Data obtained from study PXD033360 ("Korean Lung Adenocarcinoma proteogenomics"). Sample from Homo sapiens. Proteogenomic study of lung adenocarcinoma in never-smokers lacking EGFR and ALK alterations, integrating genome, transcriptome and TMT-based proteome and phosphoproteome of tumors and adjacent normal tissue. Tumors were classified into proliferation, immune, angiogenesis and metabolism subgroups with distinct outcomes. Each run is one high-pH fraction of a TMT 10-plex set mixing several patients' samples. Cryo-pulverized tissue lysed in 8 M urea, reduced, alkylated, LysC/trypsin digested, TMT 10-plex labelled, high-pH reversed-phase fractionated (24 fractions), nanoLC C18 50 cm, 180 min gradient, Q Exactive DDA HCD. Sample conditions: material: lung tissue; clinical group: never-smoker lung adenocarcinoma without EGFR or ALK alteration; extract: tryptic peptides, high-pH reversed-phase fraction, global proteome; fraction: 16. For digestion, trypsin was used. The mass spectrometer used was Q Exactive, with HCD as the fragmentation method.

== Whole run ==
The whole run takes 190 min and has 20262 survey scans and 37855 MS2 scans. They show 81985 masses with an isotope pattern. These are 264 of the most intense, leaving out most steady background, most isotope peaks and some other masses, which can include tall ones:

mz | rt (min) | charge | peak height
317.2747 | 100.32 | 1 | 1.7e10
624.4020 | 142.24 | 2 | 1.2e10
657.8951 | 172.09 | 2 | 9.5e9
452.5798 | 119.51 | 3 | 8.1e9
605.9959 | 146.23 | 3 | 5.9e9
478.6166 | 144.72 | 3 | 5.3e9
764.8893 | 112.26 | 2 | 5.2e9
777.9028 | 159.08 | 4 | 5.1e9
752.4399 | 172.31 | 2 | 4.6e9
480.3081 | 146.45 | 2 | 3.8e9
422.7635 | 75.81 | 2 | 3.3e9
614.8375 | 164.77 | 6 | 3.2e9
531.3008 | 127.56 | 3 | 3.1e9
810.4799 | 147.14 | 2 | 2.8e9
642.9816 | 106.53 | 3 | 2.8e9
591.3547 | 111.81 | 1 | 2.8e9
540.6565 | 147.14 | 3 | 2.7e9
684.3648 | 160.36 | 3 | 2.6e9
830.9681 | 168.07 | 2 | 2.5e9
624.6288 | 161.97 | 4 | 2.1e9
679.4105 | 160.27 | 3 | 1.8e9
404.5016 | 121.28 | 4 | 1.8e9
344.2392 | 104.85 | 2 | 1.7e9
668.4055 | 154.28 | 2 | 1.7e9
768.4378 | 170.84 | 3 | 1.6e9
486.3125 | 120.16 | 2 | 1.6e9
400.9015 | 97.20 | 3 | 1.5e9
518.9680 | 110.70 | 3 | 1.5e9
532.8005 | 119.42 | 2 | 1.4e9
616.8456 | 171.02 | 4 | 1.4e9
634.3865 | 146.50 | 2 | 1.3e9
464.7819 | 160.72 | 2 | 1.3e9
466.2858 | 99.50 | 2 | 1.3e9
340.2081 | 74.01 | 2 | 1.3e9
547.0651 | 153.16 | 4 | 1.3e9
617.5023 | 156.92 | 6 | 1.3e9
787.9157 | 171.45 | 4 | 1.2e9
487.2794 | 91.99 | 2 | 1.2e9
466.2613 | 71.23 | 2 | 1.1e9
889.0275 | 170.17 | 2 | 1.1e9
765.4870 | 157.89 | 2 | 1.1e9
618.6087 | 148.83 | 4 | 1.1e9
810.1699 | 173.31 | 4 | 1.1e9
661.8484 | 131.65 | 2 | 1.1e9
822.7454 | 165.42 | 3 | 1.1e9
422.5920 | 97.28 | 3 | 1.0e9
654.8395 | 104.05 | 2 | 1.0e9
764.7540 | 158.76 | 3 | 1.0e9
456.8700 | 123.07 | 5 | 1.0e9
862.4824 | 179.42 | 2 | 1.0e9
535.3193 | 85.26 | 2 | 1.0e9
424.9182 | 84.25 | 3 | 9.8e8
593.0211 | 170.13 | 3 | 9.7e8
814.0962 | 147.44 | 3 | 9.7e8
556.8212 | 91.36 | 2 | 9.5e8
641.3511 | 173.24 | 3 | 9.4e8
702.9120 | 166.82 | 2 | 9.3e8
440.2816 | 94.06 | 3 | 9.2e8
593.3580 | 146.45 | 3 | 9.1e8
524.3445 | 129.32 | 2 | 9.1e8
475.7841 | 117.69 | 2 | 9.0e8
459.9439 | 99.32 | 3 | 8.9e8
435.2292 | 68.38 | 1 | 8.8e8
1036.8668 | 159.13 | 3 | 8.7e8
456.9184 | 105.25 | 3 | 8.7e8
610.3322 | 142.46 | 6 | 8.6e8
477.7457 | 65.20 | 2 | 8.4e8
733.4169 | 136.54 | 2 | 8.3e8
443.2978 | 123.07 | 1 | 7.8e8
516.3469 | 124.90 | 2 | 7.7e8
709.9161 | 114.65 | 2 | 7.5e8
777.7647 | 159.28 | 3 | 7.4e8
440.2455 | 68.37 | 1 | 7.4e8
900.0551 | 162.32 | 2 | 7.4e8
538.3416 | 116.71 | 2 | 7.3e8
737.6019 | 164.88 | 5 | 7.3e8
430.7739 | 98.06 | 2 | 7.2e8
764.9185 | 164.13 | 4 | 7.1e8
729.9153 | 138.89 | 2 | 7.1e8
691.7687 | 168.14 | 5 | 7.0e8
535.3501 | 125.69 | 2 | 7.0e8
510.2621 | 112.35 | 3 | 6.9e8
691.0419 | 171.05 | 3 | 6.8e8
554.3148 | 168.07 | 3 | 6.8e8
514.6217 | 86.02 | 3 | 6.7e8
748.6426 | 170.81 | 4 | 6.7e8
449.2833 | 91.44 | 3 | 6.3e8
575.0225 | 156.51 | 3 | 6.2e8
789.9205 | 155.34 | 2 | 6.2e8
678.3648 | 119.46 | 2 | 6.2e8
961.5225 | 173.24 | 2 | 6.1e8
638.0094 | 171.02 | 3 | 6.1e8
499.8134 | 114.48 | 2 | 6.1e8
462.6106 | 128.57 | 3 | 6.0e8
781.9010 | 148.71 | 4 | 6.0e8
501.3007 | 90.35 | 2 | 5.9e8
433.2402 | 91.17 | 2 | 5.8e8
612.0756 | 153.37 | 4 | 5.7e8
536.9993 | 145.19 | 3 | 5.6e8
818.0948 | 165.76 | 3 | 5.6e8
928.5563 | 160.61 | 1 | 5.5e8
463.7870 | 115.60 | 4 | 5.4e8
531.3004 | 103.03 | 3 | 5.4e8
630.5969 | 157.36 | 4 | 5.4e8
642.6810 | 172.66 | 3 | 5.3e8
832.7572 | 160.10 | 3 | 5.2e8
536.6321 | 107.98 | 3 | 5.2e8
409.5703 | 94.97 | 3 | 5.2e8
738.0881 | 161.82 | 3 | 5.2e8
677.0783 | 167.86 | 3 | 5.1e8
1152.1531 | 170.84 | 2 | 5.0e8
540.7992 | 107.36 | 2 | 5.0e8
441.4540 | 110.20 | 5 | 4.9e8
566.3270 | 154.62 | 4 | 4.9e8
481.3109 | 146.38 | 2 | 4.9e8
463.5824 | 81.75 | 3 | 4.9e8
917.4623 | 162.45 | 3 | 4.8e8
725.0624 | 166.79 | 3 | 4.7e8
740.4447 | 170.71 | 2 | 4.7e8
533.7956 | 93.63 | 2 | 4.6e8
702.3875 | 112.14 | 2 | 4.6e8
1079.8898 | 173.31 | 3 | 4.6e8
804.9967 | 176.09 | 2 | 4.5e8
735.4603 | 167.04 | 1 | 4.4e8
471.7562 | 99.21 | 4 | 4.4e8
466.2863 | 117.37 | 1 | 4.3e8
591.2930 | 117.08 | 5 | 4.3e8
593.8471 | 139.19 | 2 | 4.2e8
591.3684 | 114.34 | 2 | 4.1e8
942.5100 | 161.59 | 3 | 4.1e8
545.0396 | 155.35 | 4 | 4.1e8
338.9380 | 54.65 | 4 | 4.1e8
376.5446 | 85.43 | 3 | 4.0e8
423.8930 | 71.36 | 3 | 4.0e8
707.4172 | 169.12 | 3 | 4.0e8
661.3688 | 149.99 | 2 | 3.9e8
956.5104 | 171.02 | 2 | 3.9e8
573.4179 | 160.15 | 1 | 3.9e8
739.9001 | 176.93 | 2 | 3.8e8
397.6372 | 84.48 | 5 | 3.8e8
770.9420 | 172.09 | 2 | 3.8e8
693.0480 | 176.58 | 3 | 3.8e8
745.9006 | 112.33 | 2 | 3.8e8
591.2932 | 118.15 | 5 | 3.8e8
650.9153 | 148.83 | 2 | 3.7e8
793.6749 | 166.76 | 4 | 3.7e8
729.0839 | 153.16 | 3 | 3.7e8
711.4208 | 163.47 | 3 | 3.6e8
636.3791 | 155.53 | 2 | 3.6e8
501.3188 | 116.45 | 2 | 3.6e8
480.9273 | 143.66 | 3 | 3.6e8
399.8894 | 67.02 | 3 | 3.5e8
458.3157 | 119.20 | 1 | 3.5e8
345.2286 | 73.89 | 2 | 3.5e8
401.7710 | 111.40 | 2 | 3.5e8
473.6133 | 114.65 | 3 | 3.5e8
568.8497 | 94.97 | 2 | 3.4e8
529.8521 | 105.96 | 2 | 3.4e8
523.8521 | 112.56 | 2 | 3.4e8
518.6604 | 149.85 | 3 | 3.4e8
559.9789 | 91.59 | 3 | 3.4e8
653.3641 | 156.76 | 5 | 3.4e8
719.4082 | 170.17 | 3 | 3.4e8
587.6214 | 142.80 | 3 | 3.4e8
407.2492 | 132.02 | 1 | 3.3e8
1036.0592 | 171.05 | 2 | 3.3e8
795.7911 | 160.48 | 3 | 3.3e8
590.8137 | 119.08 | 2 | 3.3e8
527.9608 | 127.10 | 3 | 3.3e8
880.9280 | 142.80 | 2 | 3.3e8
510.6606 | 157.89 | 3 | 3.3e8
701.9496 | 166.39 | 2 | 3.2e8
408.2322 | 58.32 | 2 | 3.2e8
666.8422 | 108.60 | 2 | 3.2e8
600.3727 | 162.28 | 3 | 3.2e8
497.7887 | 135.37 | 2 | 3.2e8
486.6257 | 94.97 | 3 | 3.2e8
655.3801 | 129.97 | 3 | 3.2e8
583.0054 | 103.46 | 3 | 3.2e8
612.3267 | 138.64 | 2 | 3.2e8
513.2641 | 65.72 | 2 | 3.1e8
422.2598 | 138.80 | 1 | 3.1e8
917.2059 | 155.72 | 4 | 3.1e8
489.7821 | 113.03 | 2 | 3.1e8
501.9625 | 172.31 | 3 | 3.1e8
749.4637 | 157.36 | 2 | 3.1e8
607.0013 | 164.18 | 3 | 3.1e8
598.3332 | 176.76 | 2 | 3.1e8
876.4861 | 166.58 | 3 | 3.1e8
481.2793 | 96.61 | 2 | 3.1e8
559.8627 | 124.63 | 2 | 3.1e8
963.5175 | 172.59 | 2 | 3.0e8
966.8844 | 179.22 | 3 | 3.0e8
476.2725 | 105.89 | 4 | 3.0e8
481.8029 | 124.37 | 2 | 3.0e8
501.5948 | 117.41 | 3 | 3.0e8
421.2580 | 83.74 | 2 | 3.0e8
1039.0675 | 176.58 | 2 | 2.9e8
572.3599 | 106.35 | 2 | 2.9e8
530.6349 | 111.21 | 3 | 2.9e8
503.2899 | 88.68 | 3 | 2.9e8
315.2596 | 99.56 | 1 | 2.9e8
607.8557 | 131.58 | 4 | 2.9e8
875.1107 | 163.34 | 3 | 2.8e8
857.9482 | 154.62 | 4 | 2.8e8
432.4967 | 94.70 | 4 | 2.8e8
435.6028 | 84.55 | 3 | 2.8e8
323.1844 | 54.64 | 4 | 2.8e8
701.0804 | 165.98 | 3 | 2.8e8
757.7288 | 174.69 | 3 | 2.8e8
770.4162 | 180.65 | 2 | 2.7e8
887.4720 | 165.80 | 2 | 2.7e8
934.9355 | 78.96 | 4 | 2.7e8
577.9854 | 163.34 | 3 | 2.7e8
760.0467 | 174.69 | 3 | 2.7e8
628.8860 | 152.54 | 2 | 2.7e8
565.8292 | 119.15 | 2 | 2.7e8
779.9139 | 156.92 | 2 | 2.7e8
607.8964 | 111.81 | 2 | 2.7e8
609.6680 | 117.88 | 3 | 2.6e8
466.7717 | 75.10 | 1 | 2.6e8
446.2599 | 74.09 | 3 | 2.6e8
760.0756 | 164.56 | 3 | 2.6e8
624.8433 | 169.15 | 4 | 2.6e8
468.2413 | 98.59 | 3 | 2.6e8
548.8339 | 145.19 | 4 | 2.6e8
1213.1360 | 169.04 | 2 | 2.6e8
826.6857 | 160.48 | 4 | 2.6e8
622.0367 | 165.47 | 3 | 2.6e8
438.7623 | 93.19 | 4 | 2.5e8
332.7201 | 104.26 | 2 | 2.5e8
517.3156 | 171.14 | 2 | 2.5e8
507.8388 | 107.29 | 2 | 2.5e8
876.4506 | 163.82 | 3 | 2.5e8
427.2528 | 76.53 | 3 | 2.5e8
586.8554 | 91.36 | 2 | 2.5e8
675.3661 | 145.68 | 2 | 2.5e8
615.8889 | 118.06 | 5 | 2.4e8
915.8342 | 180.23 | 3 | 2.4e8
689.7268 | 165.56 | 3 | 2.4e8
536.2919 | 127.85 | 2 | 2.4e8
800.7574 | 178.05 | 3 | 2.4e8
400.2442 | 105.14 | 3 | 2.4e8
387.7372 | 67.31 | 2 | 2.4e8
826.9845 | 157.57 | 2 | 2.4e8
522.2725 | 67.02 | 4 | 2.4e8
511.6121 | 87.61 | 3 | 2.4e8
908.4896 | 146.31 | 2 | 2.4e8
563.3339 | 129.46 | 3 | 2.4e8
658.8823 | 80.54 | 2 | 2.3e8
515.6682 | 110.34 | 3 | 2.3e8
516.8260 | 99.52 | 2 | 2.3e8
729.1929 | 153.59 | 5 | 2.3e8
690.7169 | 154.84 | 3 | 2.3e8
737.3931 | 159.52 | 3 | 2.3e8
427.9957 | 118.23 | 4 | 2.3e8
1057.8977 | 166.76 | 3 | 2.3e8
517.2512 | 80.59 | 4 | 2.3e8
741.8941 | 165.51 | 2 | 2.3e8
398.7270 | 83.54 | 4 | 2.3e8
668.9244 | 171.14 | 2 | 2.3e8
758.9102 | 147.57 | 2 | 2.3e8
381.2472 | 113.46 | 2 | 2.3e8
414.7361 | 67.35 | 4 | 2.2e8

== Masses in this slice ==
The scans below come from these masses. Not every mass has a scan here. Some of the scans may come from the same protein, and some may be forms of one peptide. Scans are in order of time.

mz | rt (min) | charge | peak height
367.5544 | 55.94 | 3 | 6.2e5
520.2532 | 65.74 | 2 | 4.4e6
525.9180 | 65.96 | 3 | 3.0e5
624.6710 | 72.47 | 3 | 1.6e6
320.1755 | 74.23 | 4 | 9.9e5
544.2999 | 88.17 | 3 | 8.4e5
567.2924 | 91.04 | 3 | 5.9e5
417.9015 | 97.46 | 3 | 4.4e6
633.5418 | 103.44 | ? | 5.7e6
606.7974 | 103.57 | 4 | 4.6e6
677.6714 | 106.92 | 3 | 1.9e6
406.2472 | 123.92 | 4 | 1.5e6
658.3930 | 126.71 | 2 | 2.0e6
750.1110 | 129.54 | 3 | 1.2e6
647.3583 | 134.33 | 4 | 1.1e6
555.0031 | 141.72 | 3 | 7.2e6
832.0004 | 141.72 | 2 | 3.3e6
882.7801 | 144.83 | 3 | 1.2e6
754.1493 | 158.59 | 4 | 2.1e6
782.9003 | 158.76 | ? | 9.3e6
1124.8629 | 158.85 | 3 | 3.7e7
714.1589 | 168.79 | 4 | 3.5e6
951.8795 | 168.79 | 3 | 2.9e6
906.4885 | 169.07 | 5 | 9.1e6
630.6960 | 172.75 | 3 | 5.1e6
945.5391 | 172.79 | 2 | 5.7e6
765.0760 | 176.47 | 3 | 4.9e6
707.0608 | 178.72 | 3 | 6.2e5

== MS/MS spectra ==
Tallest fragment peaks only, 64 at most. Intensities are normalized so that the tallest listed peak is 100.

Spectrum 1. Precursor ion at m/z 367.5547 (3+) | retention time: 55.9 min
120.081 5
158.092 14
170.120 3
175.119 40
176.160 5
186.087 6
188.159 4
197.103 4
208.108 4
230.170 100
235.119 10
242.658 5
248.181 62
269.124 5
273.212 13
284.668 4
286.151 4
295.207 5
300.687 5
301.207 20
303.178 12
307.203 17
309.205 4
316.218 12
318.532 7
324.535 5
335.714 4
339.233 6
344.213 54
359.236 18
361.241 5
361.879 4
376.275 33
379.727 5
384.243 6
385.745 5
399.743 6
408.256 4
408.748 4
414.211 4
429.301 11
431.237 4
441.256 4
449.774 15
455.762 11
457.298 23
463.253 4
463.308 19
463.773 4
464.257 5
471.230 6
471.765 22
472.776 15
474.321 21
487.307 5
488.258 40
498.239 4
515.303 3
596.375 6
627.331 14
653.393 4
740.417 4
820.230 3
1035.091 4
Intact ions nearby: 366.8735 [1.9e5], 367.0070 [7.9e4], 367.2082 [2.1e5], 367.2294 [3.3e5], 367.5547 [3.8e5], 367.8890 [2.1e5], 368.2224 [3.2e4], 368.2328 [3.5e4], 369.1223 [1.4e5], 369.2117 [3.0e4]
Best match: [TMT6plex]-NLRGQQR (secure)
Source protein: Beta-catenin-like protein 1 (CTNNBL1, Q8WYA6)
Fragment ions: cleaved tag (230.17) | b1 (344.21) | y4 (488.26) | y1 (175.12) | b2 (457.30) | b3^2 (307.20) | y1-NH3 (158.09) | y5-NH3 (627.33) | a1 (316.22) | y2 (303.18) | a2 (429.30) | b3-NH3 (596.38) | b5^2 (399.74) | y4-NH3 (471.23) | y3-NH3 (414.21) | y2-NH3 (286.15) | b6^2 (463.77) | b4-NH3 (653.39) | p-NH3^3 (361.88) | b4^2 (335.71) | y3 (431.24) | y6-NH3 (740.42)

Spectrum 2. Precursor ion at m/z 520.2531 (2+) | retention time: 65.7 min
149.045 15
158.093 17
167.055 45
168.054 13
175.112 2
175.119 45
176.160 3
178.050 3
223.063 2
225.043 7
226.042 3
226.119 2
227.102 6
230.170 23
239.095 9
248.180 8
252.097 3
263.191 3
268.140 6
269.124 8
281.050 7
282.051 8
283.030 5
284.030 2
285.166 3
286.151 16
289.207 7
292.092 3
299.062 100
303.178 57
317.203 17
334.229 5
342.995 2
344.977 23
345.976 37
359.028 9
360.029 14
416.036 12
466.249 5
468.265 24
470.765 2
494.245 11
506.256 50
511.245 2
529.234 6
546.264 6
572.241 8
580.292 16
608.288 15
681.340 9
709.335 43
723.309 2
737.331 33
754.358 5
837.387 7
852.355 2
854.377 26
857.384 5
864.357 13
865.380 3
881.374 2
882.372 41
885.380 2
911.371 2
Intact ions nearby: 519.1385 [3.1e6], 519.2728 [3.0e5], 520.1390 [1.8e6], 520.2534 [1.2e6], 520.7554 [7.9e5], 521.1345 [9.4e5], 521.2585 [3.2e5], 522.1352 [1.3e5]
Best match: [TMT6plex]-SGSM[Oxidation]EQR (outside chance)
Source protein: Transient receptor potential cation channel subfamily M member 2 (TRPM2, O94759), if the peptide is right
Fragment ions: y2 (303.18) | y1 (175.12) | a5 (709.34) | b5 (737.33) | cleaved tag (230.17) | y1-NH3 (158.09) | b1 (317.20) | y2-NH3 (286.15) | a4 (580.29) | b4 (608.29) | a1 (289.21) | y2-H2O (285.17) | p-H2O^2 (511.25) | y6 (723.31)

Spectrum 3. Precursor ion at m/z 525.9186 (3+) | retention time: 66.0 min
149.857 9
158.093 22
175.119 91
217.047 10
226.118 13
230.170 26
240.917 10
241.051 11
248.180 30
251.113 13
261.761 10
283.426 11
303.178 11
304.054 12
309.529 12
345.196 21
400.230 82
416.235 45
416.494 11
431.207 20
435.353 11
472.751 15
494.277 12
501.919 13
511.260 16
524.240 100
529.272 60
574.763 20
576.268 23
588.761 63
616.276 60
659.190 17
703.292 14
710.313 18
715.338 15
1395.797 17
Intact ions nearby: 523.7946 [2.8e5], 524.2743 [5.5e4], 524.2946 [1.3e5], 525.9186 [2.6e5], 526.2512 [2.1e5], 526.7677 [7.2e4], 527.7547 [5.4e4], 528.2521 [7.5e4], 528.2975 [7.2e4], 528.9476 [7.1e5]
Best match: [TMT6plex]-DAC[Carbamidomethyl]ERADEPQR (secure)
Source protein: Plexin-A1 (PLXNA1, Q9UIW2)
Fragment ions: b7^2 (524.24) | y1 (175.12) | y3 (400.23) | b8^2 (588.76) | y4 (529.27) | y10^2 (616.28) | b2 (416.24) | cleaved tag (230.17) | b3 (576.27) | y1-NH3 (158.09) | b1 (345.20) | b5^2 (431.21) | y4-H2O (511.26) | y6 (715.34) | PQ internal (226.12) | y2 (303.18)

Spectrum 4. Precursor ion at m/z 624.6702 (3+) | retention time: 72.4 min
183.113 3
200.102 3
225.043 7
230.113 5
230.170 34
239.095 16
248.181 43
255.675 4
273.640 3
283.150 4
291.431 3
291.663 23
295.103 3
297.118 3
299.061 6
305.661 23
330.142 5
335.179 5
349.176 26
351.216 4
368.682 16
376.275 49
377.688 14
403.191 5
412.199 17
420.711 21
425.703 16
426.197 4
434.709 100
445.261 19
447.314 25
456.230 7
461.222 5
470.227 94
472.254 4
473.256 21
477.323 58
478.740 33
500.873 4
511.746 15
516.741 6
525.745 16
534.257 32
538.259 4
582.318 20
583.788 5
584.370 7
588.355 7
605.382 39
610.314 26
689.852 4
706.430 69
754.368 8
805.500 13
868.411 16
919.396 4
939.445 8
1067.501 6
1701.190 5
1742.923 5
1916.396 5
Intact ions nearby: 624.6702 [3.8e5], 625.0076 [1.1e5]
Best match: [TMT6plex]-S[Formyl]QHSGNAQVTQTK[TMT6plex] (favoured); else [TMT6plex]-SQHS[Formyl]GNAQVTQTK[TMT6plex] (outside chance)
Positional isomers that this scan does not fully resolve.
Source protein: ATP-dependent RNA helicase DDX1 (DDX1, Q92499)
Fragment ions under the best match: b6^2 (434.71) | b7^2 (470.23) | y4 (706.43) | y2 (477.32) | y1 (376.28) | y3 (605.38) | cleaved tag (230.17) | b8^2 (534.26) | b3 (610.31) | b4^2 (349.18) | b3^2 (305.66) | b2 (473.26) | a3 (582.32) | a2 (445.26) | b8-NH3^2 (525.75) | b6-H2O^2 (425.70) | b6 (868.41) | b5-H2O^2 (368.68) | b5^2 (377.69) | y5 (805.50) | b7 (939.45) | b5 (754.37) | b2-NH3 (456.23) | y3-NH3 (588.36) | b8 (1067.50) | SGNA internal (330.14) | b9^2 (583.79) | b7-H2O^2 (461.22) | TQ internal (230.11) | b6-NH3^2 (426.20) | AQ internal (200.10)

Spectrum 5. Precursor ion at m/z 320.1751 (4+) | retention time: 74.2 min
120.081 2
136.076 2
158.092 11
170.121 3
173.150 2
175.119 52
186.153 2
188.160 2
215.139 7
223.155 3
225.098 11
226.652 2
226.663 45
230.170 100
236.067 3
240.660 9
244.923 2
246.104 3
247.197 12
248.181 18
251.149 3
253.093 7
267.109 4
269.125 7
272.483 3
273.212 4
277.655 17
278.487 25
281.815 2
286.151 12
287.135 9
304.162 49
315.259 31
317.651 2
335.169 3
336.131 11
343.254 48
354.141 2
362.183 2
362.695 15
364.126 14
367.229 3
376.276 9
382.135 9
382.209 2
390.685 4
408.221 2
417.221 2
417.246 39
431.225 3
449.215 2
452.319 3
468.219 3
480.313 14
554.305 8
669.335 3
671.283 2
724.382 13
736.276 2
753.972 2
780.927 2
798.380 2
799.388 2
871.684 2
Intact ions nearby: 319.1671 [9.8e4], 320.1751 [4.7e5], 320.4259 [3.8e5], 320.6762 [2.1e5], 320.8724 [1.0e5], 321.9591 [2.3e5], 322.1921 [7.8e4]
Best match: [TMT6plex]-LHEDHLER (secure)
Source protein: Exosome complex component RRP41 (EXOSC4, Q9NPD3)
Fragment ions: cleaved tag (230.17) | y1 (175.12) | y2 (304.16) | b1 (343.25) | y3 (417.25) | a1 (315.26) | y4^2 (277.66) | b4^2 (362.70) | b2 (480.31) | HED-H2O internal (364.13) | b4 (724.38) | y2-H2O (286.15) | y1-NH3 (158.09) | DH-CO internal (225.10) | HED internal (382.14) | b2^2 (240.66) | y2-NH3 (287.14) | y4 (554.31) | DH internal (253.09) | HE internal (267.11) | y6-H2O^2 (390.69) | y5^2 (335.17) | b5^2 (431.23) | a2 (452.32) | y5 (669.34) | HL internal (251.15) | y7^2 (468.22) | HL-CO internal (223.16) | y6 (798.38)

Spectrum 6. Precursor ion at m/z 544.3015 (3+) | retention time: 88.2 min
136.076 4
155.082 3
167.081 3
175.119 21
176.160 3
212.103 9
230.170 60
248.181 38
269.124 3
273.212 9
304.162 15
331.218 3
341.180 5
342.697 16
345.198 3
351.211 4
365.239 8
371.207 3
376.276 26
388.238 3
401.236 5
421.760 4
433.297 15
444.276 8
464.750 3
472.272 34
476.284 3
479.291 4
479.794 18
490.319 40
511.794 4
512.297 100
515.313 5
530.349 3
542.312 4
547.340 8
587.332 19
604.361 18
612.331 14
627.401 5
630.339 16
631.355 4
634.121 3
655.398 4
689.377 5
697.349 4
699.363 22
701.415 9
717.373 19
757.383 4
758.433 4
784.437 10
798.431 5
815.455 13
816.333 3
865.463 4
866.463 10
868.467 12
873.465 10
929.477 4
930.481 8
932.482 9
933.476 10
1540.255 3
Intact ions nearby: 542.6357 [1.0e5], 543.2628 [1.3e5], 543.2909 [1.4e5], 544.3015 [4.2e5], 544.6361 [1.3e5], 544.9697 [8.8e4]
Best match: [TMT6plex]-GGGAASSVGGPNGGK[TMT6plex] (secure)
Source protein: Atrophin-1 (ATN1, P54259)
Fragment ions: cleaved tag (230.17) | y3 (490.32) | b4 (472.27) | y1 (376.28) | b7-H2O (699.36) | y4-NH3 (587.33) | b7 (717.37) | y4 (604.36) | b6 (630.34) | y5-NH3^2 (342.70) | y2 (433.30) | b6-H2O (612.33) | y7 (815.46) | b9 (873.47) | y5 (701.42) | PN internal (212.10) | b10 (930.48) | a4 (444.28) | b8-H2O (798.43) | a7 (689.38) | b3 (401.24) | y6 (758.43) | y5^2 (351.21) | y6-NH3^2 (371.21) | GPN internal (269.12) | GP internal (155.08)

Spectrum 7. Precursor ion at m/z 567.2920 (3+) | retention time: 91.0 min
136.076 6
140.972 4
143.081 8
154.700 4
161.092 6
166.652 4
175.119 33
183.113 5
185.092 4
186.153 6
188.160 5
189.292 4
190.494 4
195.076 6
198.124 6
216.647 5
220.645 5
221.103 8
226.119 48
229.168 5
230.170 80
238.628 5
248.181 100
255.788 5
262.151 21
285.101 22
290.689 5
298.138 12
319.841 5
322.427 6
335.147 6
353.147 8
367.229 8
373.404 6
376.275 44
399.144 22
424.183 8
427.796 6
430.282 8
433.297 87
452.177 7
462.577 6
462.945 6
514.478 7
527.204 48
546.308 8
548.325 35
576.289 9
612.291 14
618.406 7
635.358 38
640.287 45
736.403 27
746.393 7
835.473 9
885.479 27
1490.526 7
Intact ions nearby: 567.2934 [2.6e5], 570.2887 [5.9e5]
Best match: M[Oxidation]HNQIPQVTSDGK[TMT6plex] (secure)
Source protein: ATP-dependent RNA helicase DDX1 (DDX1, Q92499)
Fragment ions: y2 (433.30) | cleaved tag (230.17) | PQ internal (226.12) | b4 (527.20) | b5 (640.29) | y1 (376.28) | y4 (635.36) | y3 (548.33) | y5 (736.40) | b2 (285.10) | b3 (399.14) | a5 (612.29) | y6 (835.47) | b5-CH4SO (576.29) | b2-CH4SO (221.10) | b3-CH4SO (335.15) | PQ-CO internal (198.12)

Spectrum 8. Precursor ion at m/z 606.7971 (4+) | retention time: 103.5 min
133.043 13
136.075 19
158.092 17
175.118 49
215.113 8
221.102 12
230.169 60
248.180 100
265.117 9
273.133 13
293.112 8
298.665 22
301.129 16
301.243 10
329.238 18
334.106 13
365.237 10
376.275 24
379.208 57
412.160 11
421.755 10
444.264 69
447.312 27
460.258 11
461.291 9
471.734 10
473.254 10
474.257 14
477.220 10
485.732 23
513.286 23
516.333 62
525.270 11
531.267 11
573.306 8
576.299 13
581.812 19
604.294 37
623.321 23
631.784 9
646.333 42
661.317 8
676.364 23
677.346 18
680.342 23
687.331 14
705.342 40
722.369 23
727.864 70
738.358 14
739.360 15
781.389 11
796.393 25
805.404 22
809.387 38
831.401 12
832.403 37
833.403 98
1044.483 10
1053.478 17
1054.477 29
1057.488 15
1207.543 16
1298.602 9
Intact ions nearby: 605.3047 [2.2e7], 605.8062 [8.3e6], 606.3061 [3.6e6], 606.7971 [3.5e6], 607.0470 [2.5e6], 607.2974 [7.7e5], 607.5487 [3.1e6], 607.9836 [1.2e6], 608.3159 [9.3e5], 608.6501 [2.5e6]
Best match: not identified

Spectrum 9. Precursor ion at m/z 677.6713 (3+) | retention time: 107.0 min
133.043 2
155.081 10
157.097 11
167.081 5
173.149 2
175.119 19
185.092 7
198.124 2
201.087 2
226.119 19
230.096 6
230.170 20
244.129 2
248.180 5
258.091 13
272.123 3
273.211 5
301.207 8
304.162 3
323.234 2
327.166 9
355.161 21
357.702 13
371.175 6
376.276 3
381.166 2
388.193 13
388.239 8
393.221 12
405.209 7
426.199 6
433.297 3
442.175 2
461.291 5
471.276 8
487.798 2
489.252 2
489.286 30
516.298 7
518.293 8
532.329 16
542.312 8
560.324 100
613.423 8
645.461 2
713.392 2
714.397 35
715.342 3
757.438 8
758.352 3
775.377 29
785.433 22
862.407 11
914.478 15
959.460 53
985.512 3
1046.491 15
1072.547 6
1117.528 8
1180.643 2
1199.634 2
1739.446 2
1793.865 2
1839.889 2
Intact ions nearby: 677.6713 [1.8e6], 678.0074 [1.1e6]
Best match: [TMT6plex]-ASTAPGAEASPSPC[Carbamidomethyl]ITER (secure)
Source protein: ADP-ribosylation factor-like protein 6-interacting protein 4 (ARL6IP4, Q66PJ3)
Fragment ions: b4 (560.32) | y8 (959.46) | b6 (714.40) | b3 (489.29) | y6 (775.38) | b7 (785.43) | PGAE internal (355.16) | cleaved tag (230.17) | y1 (175.12) | APG internal (226.12) | a4 (532.33) | y9 (1046.49) | b8 (914.48) | PC[Carbamidomethyl] internal (258.09) | y6^2 (388.19) | SP-CO internal (157.10) | y7 (862.41) | PG internal (155.08) | TAPG internal (327.17) | y10 (1117.53) | b3-H2O (471.28) | b4-H2O (542.31) | y4 (518.29) | a7 (757.44) | b2 (388.24) | b1 (301.21) | SP internal (185.09) | y3 (405.21) | PC[Carbamidomethyl]I internal (371.18) | PC[Carbamidomethyl]-CO internal (230.10) | PGAEA internal (426.20) | b10 (1072.55) | SP-H2O internal (167.08) | a3 (461.29) | a1 (273.21) | y2 (304.16) | y6-NH3 (758.35) | AEA internal (272.12) | b9 (985.51) | AE internal (201.09) | PSPC[Carbamidomethyl] internal (442.18) | imm. C(cam) (133.04)

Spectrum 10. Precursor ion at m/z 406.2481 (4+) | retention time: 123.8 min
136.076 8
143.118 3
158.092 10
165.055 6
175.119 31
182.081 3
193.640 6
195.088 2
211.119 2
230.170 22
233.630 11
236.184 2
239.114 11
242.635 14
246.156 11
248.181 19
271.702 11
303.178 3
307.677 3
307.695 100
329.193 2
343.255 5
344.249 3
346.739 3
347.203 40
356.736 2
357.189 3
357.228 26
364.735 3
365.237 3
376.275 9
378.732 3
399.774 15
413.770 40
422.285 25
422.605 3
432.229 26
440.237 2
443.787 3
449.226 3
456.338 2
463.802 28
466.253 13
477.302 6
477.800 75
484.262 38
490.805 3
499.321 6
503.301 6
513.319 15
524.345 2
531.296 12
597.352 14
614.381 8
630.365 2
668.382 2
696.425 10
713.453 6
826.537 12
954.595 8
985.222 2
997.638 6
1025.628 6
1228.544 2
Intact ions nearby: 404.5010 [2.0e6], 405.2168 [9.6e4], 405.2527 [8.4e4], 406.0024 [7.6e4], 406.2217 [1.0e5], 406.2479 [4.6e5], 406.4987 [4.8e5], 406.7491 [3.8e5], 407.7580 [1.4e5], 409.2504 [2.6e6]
Best match: [TMT6plex]-RLDVLQAIHTAR (secure)
Source protein: Peroxisome assembly protein 26 (PEX26, Q7Z412)
Fragment ions: b3^2 (307.70) | b6^2 (477.80) | b5^2 (413.77) | y3 (347.20) | y4 (484.26) | y1 (175.12) | b4^2 (357.23) | cleaved tag (230.17) | b7^2 (513.32) | y4^2 (242.64) | y5 (597.35) | y4-H2O (466.25) | b5 (826.54) | y4-H2O^2 (233.63) | y2 (246.16) | HT internal (239.11) | y1-NH3 (158.09) | b4-NH3 (696.43) | b3 (614.38) | b6 (954.60) | b7 (1025.63) | b1^2 (193.64) | a7 (997.64) | b4 (713.45) | y6 (668.38) | HT-CO internal (211.12) | y3-H2O (329.19)

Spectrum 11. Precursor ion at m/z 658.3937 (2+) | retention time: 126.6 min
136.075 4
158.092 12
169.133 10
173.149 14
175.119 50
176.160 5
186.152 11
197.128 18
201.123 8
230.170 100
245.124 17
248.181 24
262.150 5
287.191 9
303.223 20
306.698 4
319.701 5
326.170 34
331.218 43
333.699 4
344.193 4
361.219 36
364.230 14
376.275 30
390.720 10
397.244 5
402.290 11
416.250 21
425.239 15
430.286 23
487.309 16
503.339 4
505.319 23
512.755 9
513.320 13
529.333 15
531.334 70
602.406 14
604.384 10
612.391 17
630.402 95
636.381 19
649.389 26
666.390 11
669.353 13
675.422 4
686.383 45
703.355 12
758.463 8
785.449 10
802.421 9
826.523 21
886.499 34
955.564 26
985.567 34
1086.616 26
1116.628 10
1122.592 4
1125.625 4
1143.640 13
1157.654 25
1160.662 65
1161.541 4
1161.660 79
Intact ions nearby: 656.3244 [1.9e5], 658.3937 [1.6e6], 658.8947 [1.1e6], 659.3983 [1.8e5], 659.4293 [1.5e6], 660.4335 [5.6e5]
Best match: [TMT6plex]-TVTVPVEVSR (secure)
Source protein: Clusterin (CLU, P10909)
Fragment ions: cleaved tag (230.17) | b4 (630.40) | b3 (531.33) | y1 (175.12) | y6 (686.38) | b1 (331.22) | y3 (361.22) | y8 (886.50) | PVE internal (326.17) | y9 (985.57) | p-H2O^2 (649.39) | b7 (955.56) | b2 (430.29) | b6 (826.52) | a1 (303.22) | VP internal (197.13) | b4-H2O (612.39) | y2-NH3 (245.12) | VPVE internal (425.24) | a4 (602.41) | y6-NH3 (669.35) | b3-H2O (513.32) | y1-NH3 (158.09) | a2 (402.29) | VP-CO internal (169.13) | y7 (785.45) | VT internal (201.12) | y2 (262.15) | VTVP internal (397.24) | y3-NH3 (344.19) | a3 (503.34)

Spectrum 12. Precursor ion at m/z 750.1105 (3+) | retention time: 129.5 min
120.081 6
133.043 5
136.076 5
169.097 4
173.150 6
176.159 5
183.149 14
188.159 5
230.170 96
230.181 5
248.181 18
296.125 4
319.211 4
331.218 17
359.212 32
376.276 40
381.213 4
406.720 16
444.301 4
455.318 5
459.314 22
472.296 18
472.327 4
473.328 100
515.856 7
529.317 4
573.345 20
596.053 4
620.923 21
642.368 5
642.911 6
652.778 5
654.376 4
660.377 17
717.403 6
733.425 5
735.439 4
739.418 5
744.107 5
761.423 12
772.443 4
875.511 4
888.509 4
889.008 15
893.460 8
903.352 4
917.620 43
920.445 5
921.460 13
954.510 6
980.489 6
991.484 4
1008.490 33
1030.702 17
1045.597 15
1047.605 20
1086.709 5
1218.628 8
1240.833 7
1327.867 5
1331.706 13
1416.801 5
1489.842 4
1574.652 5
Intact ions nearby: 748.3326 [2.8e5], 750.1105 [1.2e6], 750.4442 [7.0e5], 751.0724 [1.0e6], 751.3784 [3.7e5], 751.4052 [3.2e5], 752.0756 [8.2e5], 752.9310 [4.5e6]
Best match: [TMT6plex]-ELTSTC[Carbamidomethyl]SPIISK[TMT6plex]PK[TMT6plex] (secure)
Source protein: Heat shock 70 kDa protein 4 (HSPA4, P34932)
Fragment ions: y2 (473.33) | cleaved tag (230.17) | y4 (917.62) | y1 (376.28) | b7 (1008.49) | b1 (359.21) | y4^2 (459.31) | y7^2 (620.92) | b3 (573.35) | b2 (472.30) | b4 (660.38) | a1 (331.22) | y5 (1030.70) | b6 (921.46) | b10 (1331.71) | b5 (761.42) | b9 (1218.63) | a6 (893.46) | y5^2 (515.86) | y7 (1240.83) | a7 (980.49) | imm. C(cam) (133.04) | p-H2O^3 (744.11) | y2-H2O (455.32) | y8 (1327.87) | a5 (733.43) | b4-H2O (642.37) | b12^2 (888.51) | a2 (444.30)

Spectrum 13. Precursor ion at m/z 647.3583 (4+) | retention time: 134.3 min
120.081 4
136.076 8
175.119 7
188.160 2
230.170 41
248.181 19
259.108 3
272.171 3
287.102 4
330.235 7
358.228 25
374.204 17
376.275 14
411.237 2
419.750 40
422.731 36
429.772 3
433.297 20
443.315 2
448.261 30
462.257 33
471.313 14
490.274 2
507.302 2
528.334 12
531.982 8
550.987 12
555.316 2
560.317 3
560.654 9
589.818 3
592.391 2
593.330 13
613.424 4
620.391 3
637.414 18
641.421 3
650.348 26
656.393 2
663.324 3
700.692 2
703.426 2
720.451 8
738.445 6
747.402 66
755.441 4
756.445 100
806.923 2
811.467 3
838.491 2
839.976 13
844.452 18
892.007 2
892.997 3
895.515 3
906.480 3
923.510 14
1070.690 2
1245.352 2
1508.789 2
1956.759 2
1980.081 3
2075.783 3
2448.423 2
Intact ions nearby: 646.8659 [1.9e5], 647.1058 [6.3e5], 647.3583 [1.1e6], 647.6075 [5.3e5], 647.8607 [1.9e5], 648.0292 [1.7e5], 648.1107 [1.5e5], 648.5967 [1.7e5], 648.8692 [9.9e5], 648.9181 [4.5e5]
Best match: [TMT6plex]-QIGIDPPRGVLM[Oxidation]YGPPGC[Carbamidomethyl]GK[TMT6plex] (probable)
Source protein: 26S proteasome regulatory subunit 6B (PSMC4, P43686)
Fragment ions: b5 (756.45) | y5 (747.40) | cleaved tag (230.17) | y6^2 (422.73) | y4 (650.35) | b1 (358.23) | y2 (433.30) | y6 (844.45) | y5^2 (374.20) | y1 (376.28) | b2 (471.31) | y3 (593.33) | b3 (528.33) | imm. Y (136.08) | a1 (330.24) | a4 (613.42) | b4 (641.42) | PPRGVL internal (620.39) | a2 (443.32) | PPRGV internal (507.30)

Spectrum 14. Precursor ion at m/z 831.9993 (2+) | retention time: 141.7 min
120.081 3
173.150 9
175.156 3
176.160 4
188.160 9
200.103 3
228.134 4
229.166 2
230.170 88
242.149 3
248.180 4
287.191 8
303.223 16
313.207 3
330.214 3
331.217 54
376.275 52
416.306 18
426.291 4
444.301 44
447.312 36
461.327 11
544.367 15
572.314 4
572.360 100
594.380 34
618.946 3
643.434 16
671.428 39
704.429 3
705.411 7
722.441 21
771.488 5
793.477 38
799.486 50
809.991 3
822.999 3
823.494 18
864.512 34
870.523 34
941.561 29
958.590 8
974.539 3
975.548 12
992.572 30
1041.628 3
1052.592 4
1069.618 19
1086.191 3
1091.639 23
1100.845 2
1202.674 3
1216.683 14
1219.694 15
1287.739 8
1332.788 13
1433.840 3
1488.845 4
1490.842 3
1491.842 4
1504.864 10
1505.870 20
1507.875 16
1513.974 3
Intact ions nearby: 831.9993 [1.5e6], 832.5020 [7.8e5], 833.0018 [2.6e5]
Best match: [TMT6plex]-TLQVQAAQFAK[TMT6plex] (secure)
Source protein: Biogenesis of lysosome-related organelles complex 1 subunit 1 (BLOC1S1, P78537)
Fragment ions: b3 (572.36) | cleaved tag (230.17) | b1 (331.22) | y1 (376.28) | b5 (799.49) | b2 (444.30) | b4 (671.43) | y5 (793.48) | y2 (447.31) | y3 (594.38) | b6 (870.52) | y6 (864.51) | y7 (992.57) | b7 (941.56) | y8 (1091.64) | y4 (722.44) | b8 (1069.62) | p-NH3^2 (823.49) | a2 (416.31) | a1 (303.22) | a4 (643.43) | a3 (544.37) | y9 (1219.69) | b9 (1216.68) | y10 (1332.79) | y7-NH3 (975.55) | y4-NH3 (705.41) | a5 (771.49) | b2-H2O (426.29) | b8-NH3 (1052.59) | QV internal (228.13) | p-H2O^2 (823.00) | y9-NH3 (1202.67) | a8 (1041.63) | QA internal (200.10) | y4-H2O (704.43) | imm. F (120.08) | LQ internal (242.15)

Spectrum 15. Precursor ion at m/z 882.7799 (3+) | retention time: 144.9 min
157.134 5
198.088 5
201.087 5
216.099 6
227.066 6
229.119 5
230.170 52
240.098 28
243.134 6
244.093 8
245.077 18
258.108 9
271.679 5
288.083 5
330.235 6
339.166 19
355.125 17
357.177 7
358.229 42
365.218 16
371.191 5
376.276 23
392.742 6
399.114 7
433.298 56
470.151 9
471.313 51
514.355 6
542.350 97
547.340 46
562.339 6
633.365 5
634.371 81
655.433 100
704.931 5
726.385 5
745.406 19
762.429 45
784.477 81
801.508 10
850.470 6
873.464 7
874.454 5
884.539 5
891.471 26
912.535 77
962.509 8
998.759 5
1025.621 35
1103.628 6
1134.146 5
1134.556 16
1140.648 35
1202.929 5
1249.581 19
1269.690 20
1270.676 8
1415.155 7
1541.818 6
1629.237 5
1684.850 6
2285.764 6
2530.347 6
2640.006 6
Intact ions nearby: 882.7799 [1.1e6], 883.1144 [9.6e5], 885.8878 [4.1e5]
Best match: [TMT6plex]-QLALEQLDEQDGDAEQSNGK[TMT6plex] (secure)
Source protein: Ubiquitin carboxyl-terminal hydrolase 48 (USP48, Q86UV5)
Fragment ions: b4 (655.43) | b3 (542.35) | y4 (634.37) | b5 (784.48) | b6 (912.54) | y2 (433.30) | cleaved tag (230.17) | b2 (471.31) | y3 (547.34) | y5 (762.43) | b1 (358.23) | b8 (1140.65) | b7 (1025.62) | EQ-H2O internal (240.10) | y6 (891.47) | y1 (376.28) | b9 (1269.69) | y5-NH3 (745.41) | y10 (1249.58) | DE internal (245.08) | y9 (1134.56) | EQ internal (258.11) | y7 (962.51) | QD internal (244.09) | QLD internal (357.18) | y6-H2O (873.46) | LE internal (243.13) | a3 (514.36) | a1 (330.24) | DE-H2O internal (227.07) | QS internal (216.10) | QS-H2O internal (198.09) | y6-NH3 (874.45) | DGD internal (288.08) | AE internal (201.09) | a6 (884.54) | LEQ internal (371.19) | LD internal (229.12)

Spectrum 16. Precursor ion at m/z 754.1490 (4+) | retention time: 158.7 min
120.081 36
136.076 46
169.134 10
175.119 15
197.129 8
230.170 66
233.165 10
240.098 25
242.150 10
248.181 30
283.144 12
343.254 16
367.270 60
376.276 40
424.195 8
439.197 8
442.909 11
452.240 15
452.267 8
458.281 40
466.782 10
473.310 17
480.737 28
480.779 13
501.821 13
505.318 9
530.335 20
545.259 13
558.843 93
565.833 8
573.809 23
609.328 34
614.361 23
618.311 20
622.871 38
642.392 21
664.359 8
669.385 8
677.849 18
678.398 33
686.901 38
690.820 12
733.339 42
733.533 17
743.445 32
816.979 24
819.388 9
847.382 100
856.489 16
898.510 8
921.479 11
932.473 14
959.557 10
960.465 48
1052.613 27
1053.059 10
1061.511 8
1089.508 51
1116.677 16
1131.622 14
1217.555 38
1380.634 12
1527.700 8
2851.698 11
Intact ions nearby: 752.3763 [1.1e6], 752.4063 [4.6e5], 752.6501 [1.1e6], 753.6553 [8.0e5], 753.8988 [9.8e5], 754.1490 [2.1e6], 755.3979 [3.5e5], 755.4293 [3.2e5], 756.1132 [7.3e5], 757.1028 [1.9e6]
Best match: [TMT6plex]-IDC[Carbamidomethyl]DNLEQYFIQQGGGPDK[TMT6plex]K[TMT6plex] as its M+1 isotope (secure)
Source protein: ATP-dependent RNA helicase DDX1 (DDX1, Q92499)
Fragment ions: b5 (847.38) | y7^2 (558.84) | cleaved tag (230.17) | y2^2 (367.27) | b7 (1089.51) | b6 (960.47) | imm. Y (136.08) | b4 (733.34) | b2 (458.28) | y1 (376.28) | y8^2 (622.87) | y9^2 (686.90) | imm. F (120.08) | y10^2 (743.45) | y11^2 (816.98) | y8-NH3^2 (614.36) | y6^2 (530.34) | b3 (618.31) | y2 (733.53) | y4^2 (473.31) | b1 (343.25) | y7 (1116.68) | a6 (932.47) | y16-H2O^2 (1131.62) | y5^2 (501.82) | b9 (1380.63) | IQ internal (242.15) | a5 (819.39) | b10 (1527.70) | a7 (1061.51) | y12^2 (898.51) | QYF internal (439.20)

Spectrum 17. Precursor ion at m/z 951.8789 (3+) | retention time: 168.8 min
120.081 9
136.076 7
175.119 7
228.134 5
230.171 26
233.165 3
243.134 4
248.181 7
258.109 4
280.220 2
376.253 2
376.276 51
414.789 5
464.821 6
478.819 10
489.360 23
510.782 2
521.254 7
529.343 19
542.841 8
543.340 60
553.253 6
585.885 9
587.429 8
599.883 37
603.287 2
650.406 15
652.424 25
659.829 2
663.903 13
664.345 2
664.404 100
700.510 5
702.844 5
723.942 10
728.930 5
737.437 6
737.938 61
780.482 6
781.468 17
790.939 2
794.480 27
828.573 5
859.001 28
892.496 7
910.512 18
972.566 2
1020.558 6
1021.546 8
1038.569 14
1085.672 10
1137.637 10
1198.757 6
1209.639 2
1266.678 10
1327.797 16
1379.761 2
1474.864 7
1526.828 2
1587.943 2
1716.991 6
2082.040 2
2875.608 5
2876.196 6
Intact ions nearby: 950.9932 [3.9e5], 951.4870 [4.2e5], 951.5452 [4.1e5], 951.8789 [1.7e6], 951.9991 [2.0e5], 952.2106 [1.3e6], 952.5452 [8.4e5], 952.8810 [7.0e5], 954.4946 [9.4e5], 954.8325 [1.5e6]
Best match: [TMT6plex]-K[TMT6plex]LQQELEFLEVQEEYIK[TMT6plex] (secure)
Source protein: 26S proteasome regulatory subunit 6B (PSMC4, P43686)
Fragment ions: b7^2 (664.40) | b8^2 (737.94) | b5^2 (543.34) | y1 (376.28) | b6^2 (599.88) | b10^2 (859.00) | b9^2 (794.48) | cleaved tag (230.17) | y3 (652.42) | y2 (489.36) | y5 (910.51) | y4 (781.47) | b7 (1327.80) | y6 (1038.57) | b4^2 (478.82) | b5 (1085.67) | y7 (1137.64) | y8 (1266.68) | imm. F (120.08) | y6-NH3 (1021.55) | b1 (587.43) | b8 (1474.86) | y5-H2O (892.50) | imm. Y (136.08) | b10 (1716.99) | y6-H2O (1020.56) | b6 (1198.76) | b3 (828.57) | b8-H2O^2 (728.93) | b3^2 (414.79) | VQ internal (228.13) | b2 (700.51) | EL internal (243.13) | QE internal (258.11) | b9 (1587.94) | y10 (1526.83) | y9 (1379.76) | y6-H2O^2 (510.78) | b12^2 (972.57)

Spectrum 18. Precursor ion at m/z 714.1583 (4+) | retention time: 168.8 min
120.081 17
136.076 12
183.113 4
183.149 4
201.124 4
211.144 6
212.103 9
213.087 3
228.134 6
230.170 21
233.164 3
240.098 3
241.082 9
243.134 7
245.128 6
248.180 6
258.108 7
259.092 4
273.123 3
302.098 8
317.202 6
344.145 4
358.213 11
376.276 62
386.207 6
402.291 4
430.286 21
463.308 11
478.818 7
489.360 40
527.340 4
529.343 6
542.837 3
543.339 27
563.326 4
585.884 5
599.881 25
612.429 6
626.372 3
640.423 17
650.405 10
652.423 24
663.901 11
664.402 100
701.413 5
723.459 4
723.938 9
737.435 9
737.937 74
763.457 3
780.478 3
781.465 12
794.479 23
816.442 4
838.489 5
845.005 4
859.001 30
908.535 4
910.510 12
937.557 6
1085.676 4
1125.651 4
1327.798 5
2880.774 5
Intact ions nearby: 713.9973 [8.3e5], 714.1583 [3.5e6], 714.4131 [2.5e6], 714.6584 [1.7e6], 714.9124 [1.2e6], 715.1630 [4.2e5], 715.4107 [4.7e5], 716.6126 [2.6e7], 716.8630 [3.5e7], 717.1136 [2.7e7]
Same neutral mass as scan 17, at another charge and at about the same time. The peaks in common include that scan's b8^2, b9^2, b10^2, y1, y2, y3, y4 and y5.
Best match: [TMT6plex]-K[TMT6plex]LQQELEFLEVQEEYIK[TMT6plex] (secure)
Source protein: 26S proteasome regulatory subunit 6B (PSMC4, P43686)
Fragment ions: b7^2 (664.40) | b8^2 (737.94) | y1 (376.28) | y2 (489.36) | b10^2 (859.00) | b5^2 (543.34) | b6^2 (599.88) | y3 (652.42) | b9^2 (794.48) | cleaved tag (230.17) | imm. F (120.08) | y5 (910.51) | y4 (781.47) | imm. Y (136.08) | EE-H2O internal (241.08) | QE internal (258.11) | EL internal (243.13) | b4^2 (478.82) | VQ internal (228.13) | b7 (1327.80) | EE internal (259.09) | b11^2 (908.54) | b5 (1085.68) | y4-H2O (763.46) | QE-H2O internal (240.10)

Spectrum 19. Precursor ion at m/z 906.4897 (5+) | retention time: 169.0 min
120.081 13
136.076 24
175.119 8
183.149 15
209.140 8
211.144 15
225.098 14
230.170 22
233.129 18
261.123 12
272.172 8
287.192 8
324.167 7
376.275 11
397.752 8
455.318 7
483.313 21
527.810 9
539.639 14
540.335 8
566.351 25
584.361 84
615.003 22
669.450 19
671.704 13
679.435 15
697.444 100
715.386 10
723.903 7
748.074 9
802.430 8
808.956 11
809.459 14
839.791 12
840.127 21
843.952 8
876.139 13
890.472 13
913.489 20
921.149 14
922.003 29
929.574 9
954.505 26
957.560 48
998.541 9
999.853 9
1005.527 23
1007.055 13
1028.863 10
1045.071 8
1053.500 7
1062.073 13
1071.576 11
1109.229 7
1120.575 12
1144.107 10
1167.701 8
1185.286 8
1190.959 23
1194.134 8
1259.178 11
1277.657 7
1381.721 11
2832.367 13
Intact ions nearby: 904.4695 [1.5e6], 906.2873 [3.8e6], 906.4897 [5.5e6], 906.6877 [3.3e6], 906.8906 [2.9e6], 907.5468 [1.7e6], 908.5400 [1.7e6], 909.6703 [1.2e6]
Best match: [TMT6plex]-GPVTIPYPLFQSHVEDLYVEGLPEGIPFRRPSTYGIPR as its M+2 isotope (secure)
Source protein: General transcription factor II-I (GTF2I, P78347)
Fragment ions: b5 (697.44) | b4 (584.36) | b7 (957.56) | y16^2 (922.00) | b4-H2O (566.35) | imm. Y (136.08) | b16^2 (1005.53) | cleaved tag (230.17) | y16^3 (615.00) | b3 (483.31) | y22^3 iso1 (840.13) | y16-NH3^2 (913.49) | a5 (669.45) | PY-CO internal (233.13) | IP-CO internal (183.15) | b5-H2O (679.44) | IP internal (211.14) | y14^2 iso1 (809.46) | y24^3 (921.15) | SH internal (225.10) | y14^3 (539.64) | y18^2 (1007.06) | imm. F (120.08) | y18^3 (671.70) | y8 (890.47) | b17^2 (1062.07) | y22^3 (839.79) | PY internal (261.12) | y29^3 (1120.58) | y14^2 (808.96) | y19^2 (1071.58) | y22^2 (1259.18) | y36^3 (1381.72) | y27^3 (1028.86) | y12-NH3^2 (715.39) | y18-NH3^2 (998.54) | y26^3 (999.85) | b9 (1167.70) | b1 (287.19) | y2 (272.17) | y1 (175.12) | y21-NH3^2 (1194.13) | y12^2 (723.90) | a3 (455.32) | SHV internal (324.17) | b21-NH3^2 (1277.66)

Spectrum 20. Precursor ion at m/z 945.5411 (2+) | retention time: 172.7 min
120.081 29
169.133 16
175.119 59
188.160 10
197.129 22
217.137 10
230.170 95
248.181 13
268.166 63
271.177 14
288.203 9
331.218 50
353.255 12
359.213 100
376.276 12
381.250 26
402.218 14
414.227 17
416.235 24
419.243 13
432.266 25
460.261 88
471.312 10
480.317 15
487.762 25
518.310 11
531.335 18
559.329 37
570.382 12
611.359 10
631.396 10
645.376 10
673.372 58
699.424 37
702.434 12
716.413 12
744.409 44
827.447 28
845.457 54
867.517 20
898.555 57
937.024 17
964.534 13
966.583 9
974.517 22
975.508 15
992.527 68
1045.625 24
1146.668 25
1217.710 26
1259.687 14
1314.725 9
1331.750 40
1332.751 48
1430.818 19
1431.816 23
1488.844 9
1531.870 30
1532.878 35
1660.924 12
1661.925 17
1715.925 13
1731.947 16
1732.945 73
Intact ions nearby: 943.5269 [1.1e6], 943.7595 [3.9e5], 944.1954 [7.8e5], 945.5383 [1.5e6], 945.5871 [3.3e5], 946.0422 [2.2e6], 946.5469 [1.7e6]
Best match: [TMT6plex]-ETVNATFPVAIVMLR (secure)
Source protein: Deoxyribose-phosphate aldolase (DERA, Q9Y315)
Fragment ions: b1 (359.21) | cleaved tag (230.17) | b2 (460.26) | b7 (992.53) | PVA internal (268.17) | y1 (175.12) | b4 (673.37) | y8 (898.56) | b6 (845.46) | a1 (331.22) | y12 iso1 (1332.75) | b5 (744.41) | y12 (1331.75) | b3 (559.33) | y14 iso1 (1532.88) | y14 (1531.87) | imm. F (120.08) | b6-H2O (827.45) | y11 (1217.71) | PVAI internal (381.25) | y10 (1146.67) | a2 (432.27) | y9 (1045.63) | y13 iso1 (1431.82) | b7-H2O (974.52) | PV internal (197.13) | y13 (1430.82) | a3 (531.34) | p-NH3^2 (937.02) | PV-CO internal (169.13) | PVAIV internal (480.32) | b7-NH3 (975.51) | y3-NH3 (402.22) | y2-NH3 (271.18) | b10 (1259.69) | y3 (419.24) | a7 (964.53) | y6 (702.43) | a5 (716.41) | y4 (518.31) | a4 (645.38) | y5 (631.40) | PVAIVM internal (611.36) | y12-NH3 (1314.73) | y2 (288.20)

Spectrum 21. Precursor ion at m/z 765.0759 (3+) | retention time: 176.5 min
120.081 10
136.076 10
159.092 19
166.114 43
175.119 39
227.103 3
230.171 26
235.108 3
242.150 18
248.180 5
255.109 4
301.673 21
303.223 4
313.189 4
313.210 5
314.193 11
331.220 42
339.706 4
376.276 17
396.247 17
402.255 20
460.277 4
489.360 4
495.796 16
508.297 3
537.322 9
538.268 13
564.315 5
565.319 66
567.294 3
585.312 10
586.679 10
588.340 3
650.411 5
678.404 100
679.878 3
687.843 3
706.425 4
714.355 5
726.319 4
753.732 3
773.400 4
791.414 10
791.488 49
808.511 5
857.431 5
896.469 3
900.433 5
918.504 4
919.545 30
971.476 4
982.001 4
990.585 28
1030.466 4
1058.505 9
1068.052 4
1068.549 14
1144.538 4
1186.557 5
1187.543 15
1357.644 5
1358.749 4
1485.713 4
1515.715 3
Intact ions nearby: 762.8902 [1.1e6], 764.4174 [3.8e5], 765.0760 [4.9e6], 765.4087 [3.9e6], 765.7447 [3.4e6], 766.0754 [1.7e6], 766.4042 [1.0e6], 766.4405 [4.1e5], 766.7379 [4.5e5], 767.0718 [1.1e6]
Best match: [TMT6plex]-TAYILQAVESAWEGVDRR (secure)
Source protein: Activating signal cointegrator 1 complex subunit 2 (ASCC2, Q9H1I8)
Fragment ions: b4 (678.40) | b3 (565.32) | b5 (791.49) | y2^2 (166.11) | b1 (331.22) | y1 (175.12) | b6 (919.55) | b7 (990.59) | cleaved tag (230.17) | y5^2 (301.67) | b2 (402.26) | imm. W (159.09) | LQ internal (242.15) | y10-NH3 (1187.54) | y9^2 (538.27) | y2-NH3 (314.19) | y5-NH3 (585.31) | imm. Y (136.08) | y9-NH3 (1058.51) | a3 (537.32) | y10-H2O (1186.56) | y2-H2O (313.21) | y12-NH3 (1357.64) | y7-NH3 (900.43) | a4 (650.41) | y6-NH3 (714.36) | b11-H2O (1358.75) | y17^2 (982.00) | y8-NH3 (971.48) | y13-NH3 (1485.71) | a1 (303.22) | LQA internal (313.19) | AY internal (235.11) | y12^2 (687.84)

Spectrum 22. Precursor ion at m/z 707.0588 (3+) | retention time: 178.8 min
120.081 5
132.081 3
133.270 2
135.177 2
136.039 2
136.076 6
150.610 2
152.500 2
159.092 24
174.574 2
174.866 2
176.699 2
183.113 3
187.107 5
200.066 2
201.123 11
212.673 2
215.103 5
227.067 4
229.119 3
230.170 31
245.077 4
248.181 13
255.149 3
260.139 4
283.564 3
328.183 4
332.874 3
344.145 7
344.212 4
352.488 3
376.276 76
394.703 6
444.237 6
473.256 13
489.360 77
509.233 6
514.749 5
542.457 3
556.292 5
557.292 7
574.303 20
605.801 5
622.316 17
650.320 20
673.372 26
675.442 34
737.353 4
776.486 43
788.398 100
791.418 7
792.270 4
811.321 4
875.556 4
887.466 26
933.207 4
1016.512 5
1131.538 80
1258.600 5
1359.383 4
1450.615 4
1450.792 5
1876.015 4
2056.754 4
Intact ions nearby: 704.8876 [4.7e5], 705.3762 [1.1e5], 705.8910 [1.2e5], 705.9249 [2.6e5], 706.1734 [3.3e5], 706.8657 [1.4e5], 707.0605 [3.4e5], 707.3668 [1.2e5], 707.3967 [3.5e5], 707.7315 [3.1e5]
Best match: [TMT6plex]-NETVDVEDIVTWLK[TMT6plex] (secure)
Source protein: Zinc finger CCHC domain-containing protein 3 (ZCCHC3, Q9NUD5)
Fragment ions: b5 (788.40) | b8 (1131.54) | y2 (489.36) | y1 (376.28) | y4 (776.49) | y3 (675.44) | cleaved tag (230.17) | b4 (673.37) | b6 (887.47) | imm. W (159.09) | b3 (574.30) | b2 (473.26) | TV internal (201.12) | DVE internal (344.15) | b7 (1016.51) | b3-H2O (556.29) | VD internal (215.10) | VD-CO internal (187.11) | y5 (875.56) | b1 (344.21) | ED internal (245.08) | ED-H2O internal (227.07) | VE internal (229.12) | TV-H2O internal (183.11)

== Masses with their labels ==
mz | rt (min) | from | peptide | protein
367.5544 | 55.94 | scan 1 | [TMT6plex]-NLRGQQR | CTNNBL1
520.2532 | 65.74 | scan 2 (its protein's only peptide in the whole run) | [TMT6plex]-SGSM[Oxidation]EQR (only a guess) | TRPM2, if the peptide is right (rests on one peptide)
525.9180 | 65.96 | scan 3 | [TMT6plex]-DAC[Carbamidomethyl]ERADEPQR | PLXNA1
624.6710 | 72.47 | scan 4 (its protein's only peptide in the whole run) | [TMT6plex]-S[Formyl]QHSGNAQVTQTK[TMT6plex] (site uncertain) | DDX1 (rests on one peptide)
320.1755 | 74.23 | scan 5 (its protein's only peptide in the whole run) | [TMT6plex]-LHEDHLER | EXOSC4 (rests on one peptide)
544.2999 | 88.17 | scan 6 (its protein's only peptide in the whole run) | [TMT6plex]-GGGAASSVGGPNGGK[TMT6plex] | ATN1 (rests on one peptide)
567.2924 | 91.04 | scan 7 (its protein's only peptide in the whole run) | M[Oxidation]HNQIPQVTSDGK[TMT6plex] | DDX1 (rests on one peptide)
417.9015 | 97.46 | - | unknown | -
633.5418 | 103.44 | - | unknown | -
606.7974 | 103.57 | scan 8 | unknown | -
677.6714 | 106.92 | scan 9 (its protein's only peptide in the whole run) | [TMT6plex]-ASTAPGAEASPSPC[Carbamidomethyl]ITER | ARL6IP4 (rests on one peptide)
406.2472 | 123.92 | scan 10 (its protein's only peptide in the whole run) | [TMT6plex]-RLDVLQAIHTAR | PEX26 (rests on one peptide)
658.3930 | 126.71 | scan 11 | [TMT6plex]-TVTVPVEVSR | CLU
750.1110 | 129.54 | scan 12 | [TMT6plex]-ELTSTC[Carbamidomethyl]SPIISK[TMT6plex]PK[TMT6plex] | HSPA4
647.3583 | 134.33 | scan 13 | [TMT6plex]-QIGIDPPRGVLM[Oxidation]YGPPGC[Carbamidomethyl]GK[TMT6plex] | PSMC4
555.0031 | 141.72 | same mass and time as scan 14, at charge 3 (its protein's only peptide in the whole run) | [TMT6plex]-TLQVQAAQFAK[TMT6plex] | BLOC1S1 (rests on one peptide)
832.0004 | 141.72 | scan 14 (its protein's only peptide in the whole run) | [TMT6plex]-TLQVQAAQFAK[TMT6plex] | BLOC1S1 (rests on one peptide)
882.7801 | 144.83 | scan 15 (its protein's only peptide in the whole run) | [TMT6plex]-QLALEQLDEQDGDAEQSNGK[TMT6plex] | USP48 (rests on one peptide)
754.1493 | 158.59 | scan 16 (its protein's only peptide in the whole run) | [TMT6plex]-IDC[Carbamidomethyl]DNLEQYFIQQGGGPDK[TMT6plex]K[TMT6plex] as its M+1 isotope | DDX1 (rests on one peptide)
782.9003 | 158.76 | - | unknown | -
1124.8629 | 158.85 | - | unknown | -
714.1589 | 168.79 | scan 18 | [TMT6plex]-K[TMT6plex]LQQELEFLEVQEEYIK[TMT6plex] | PSMC4
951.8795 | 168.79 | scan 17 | [TMT6plex]-K[TMT6plex]LQQELEFLEVQEEYIK[TMT6plex] | PSMC4
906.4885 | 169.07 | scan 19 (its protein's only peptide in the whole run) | [TMT6plex]-GPVTIPYPLFQSHVEDLYVEGLPEGIPFRRPSTYGIPR as its M+2 isotope | GTF2I (rests on one peptide)
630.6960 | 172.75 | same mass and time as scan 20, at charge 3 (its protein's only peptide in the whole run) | [TMT6plex]-ETVNATFPVAIVMLR | DERA (rests on one peptide)
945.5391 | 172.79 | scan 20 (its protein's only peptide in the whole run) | [TMT6plex]-ETVNATFPVAIVMLR | DERA (rests on one peptide)
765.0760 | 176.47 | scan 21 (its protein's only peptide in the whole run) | [TMT6plex]-TAYILQAVESAWEGVDRR | ASCC2 (rests on one peptide)
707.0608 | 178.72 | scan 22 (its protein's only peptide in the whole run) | [TMT6plex]-NETVDVEDIVTWLK[TMT6plex] | ZCCHC3 (rests on one peptide)

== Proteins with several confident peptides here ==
- Scans 4, 7 and 16: 3 peptides of ATP-dependent RNA helicase DDX1 (DDX1, Q92499). These scans cover residues 269-281, 387-399 and 517-536 of its 740 residues.
- Scans 13, 17 and 18: 2 peptides of 26S proteasome regulatory subunit 6B (PSMC4, P43686). These scans cover residues 46-62 and 193-212 of its 418 residues.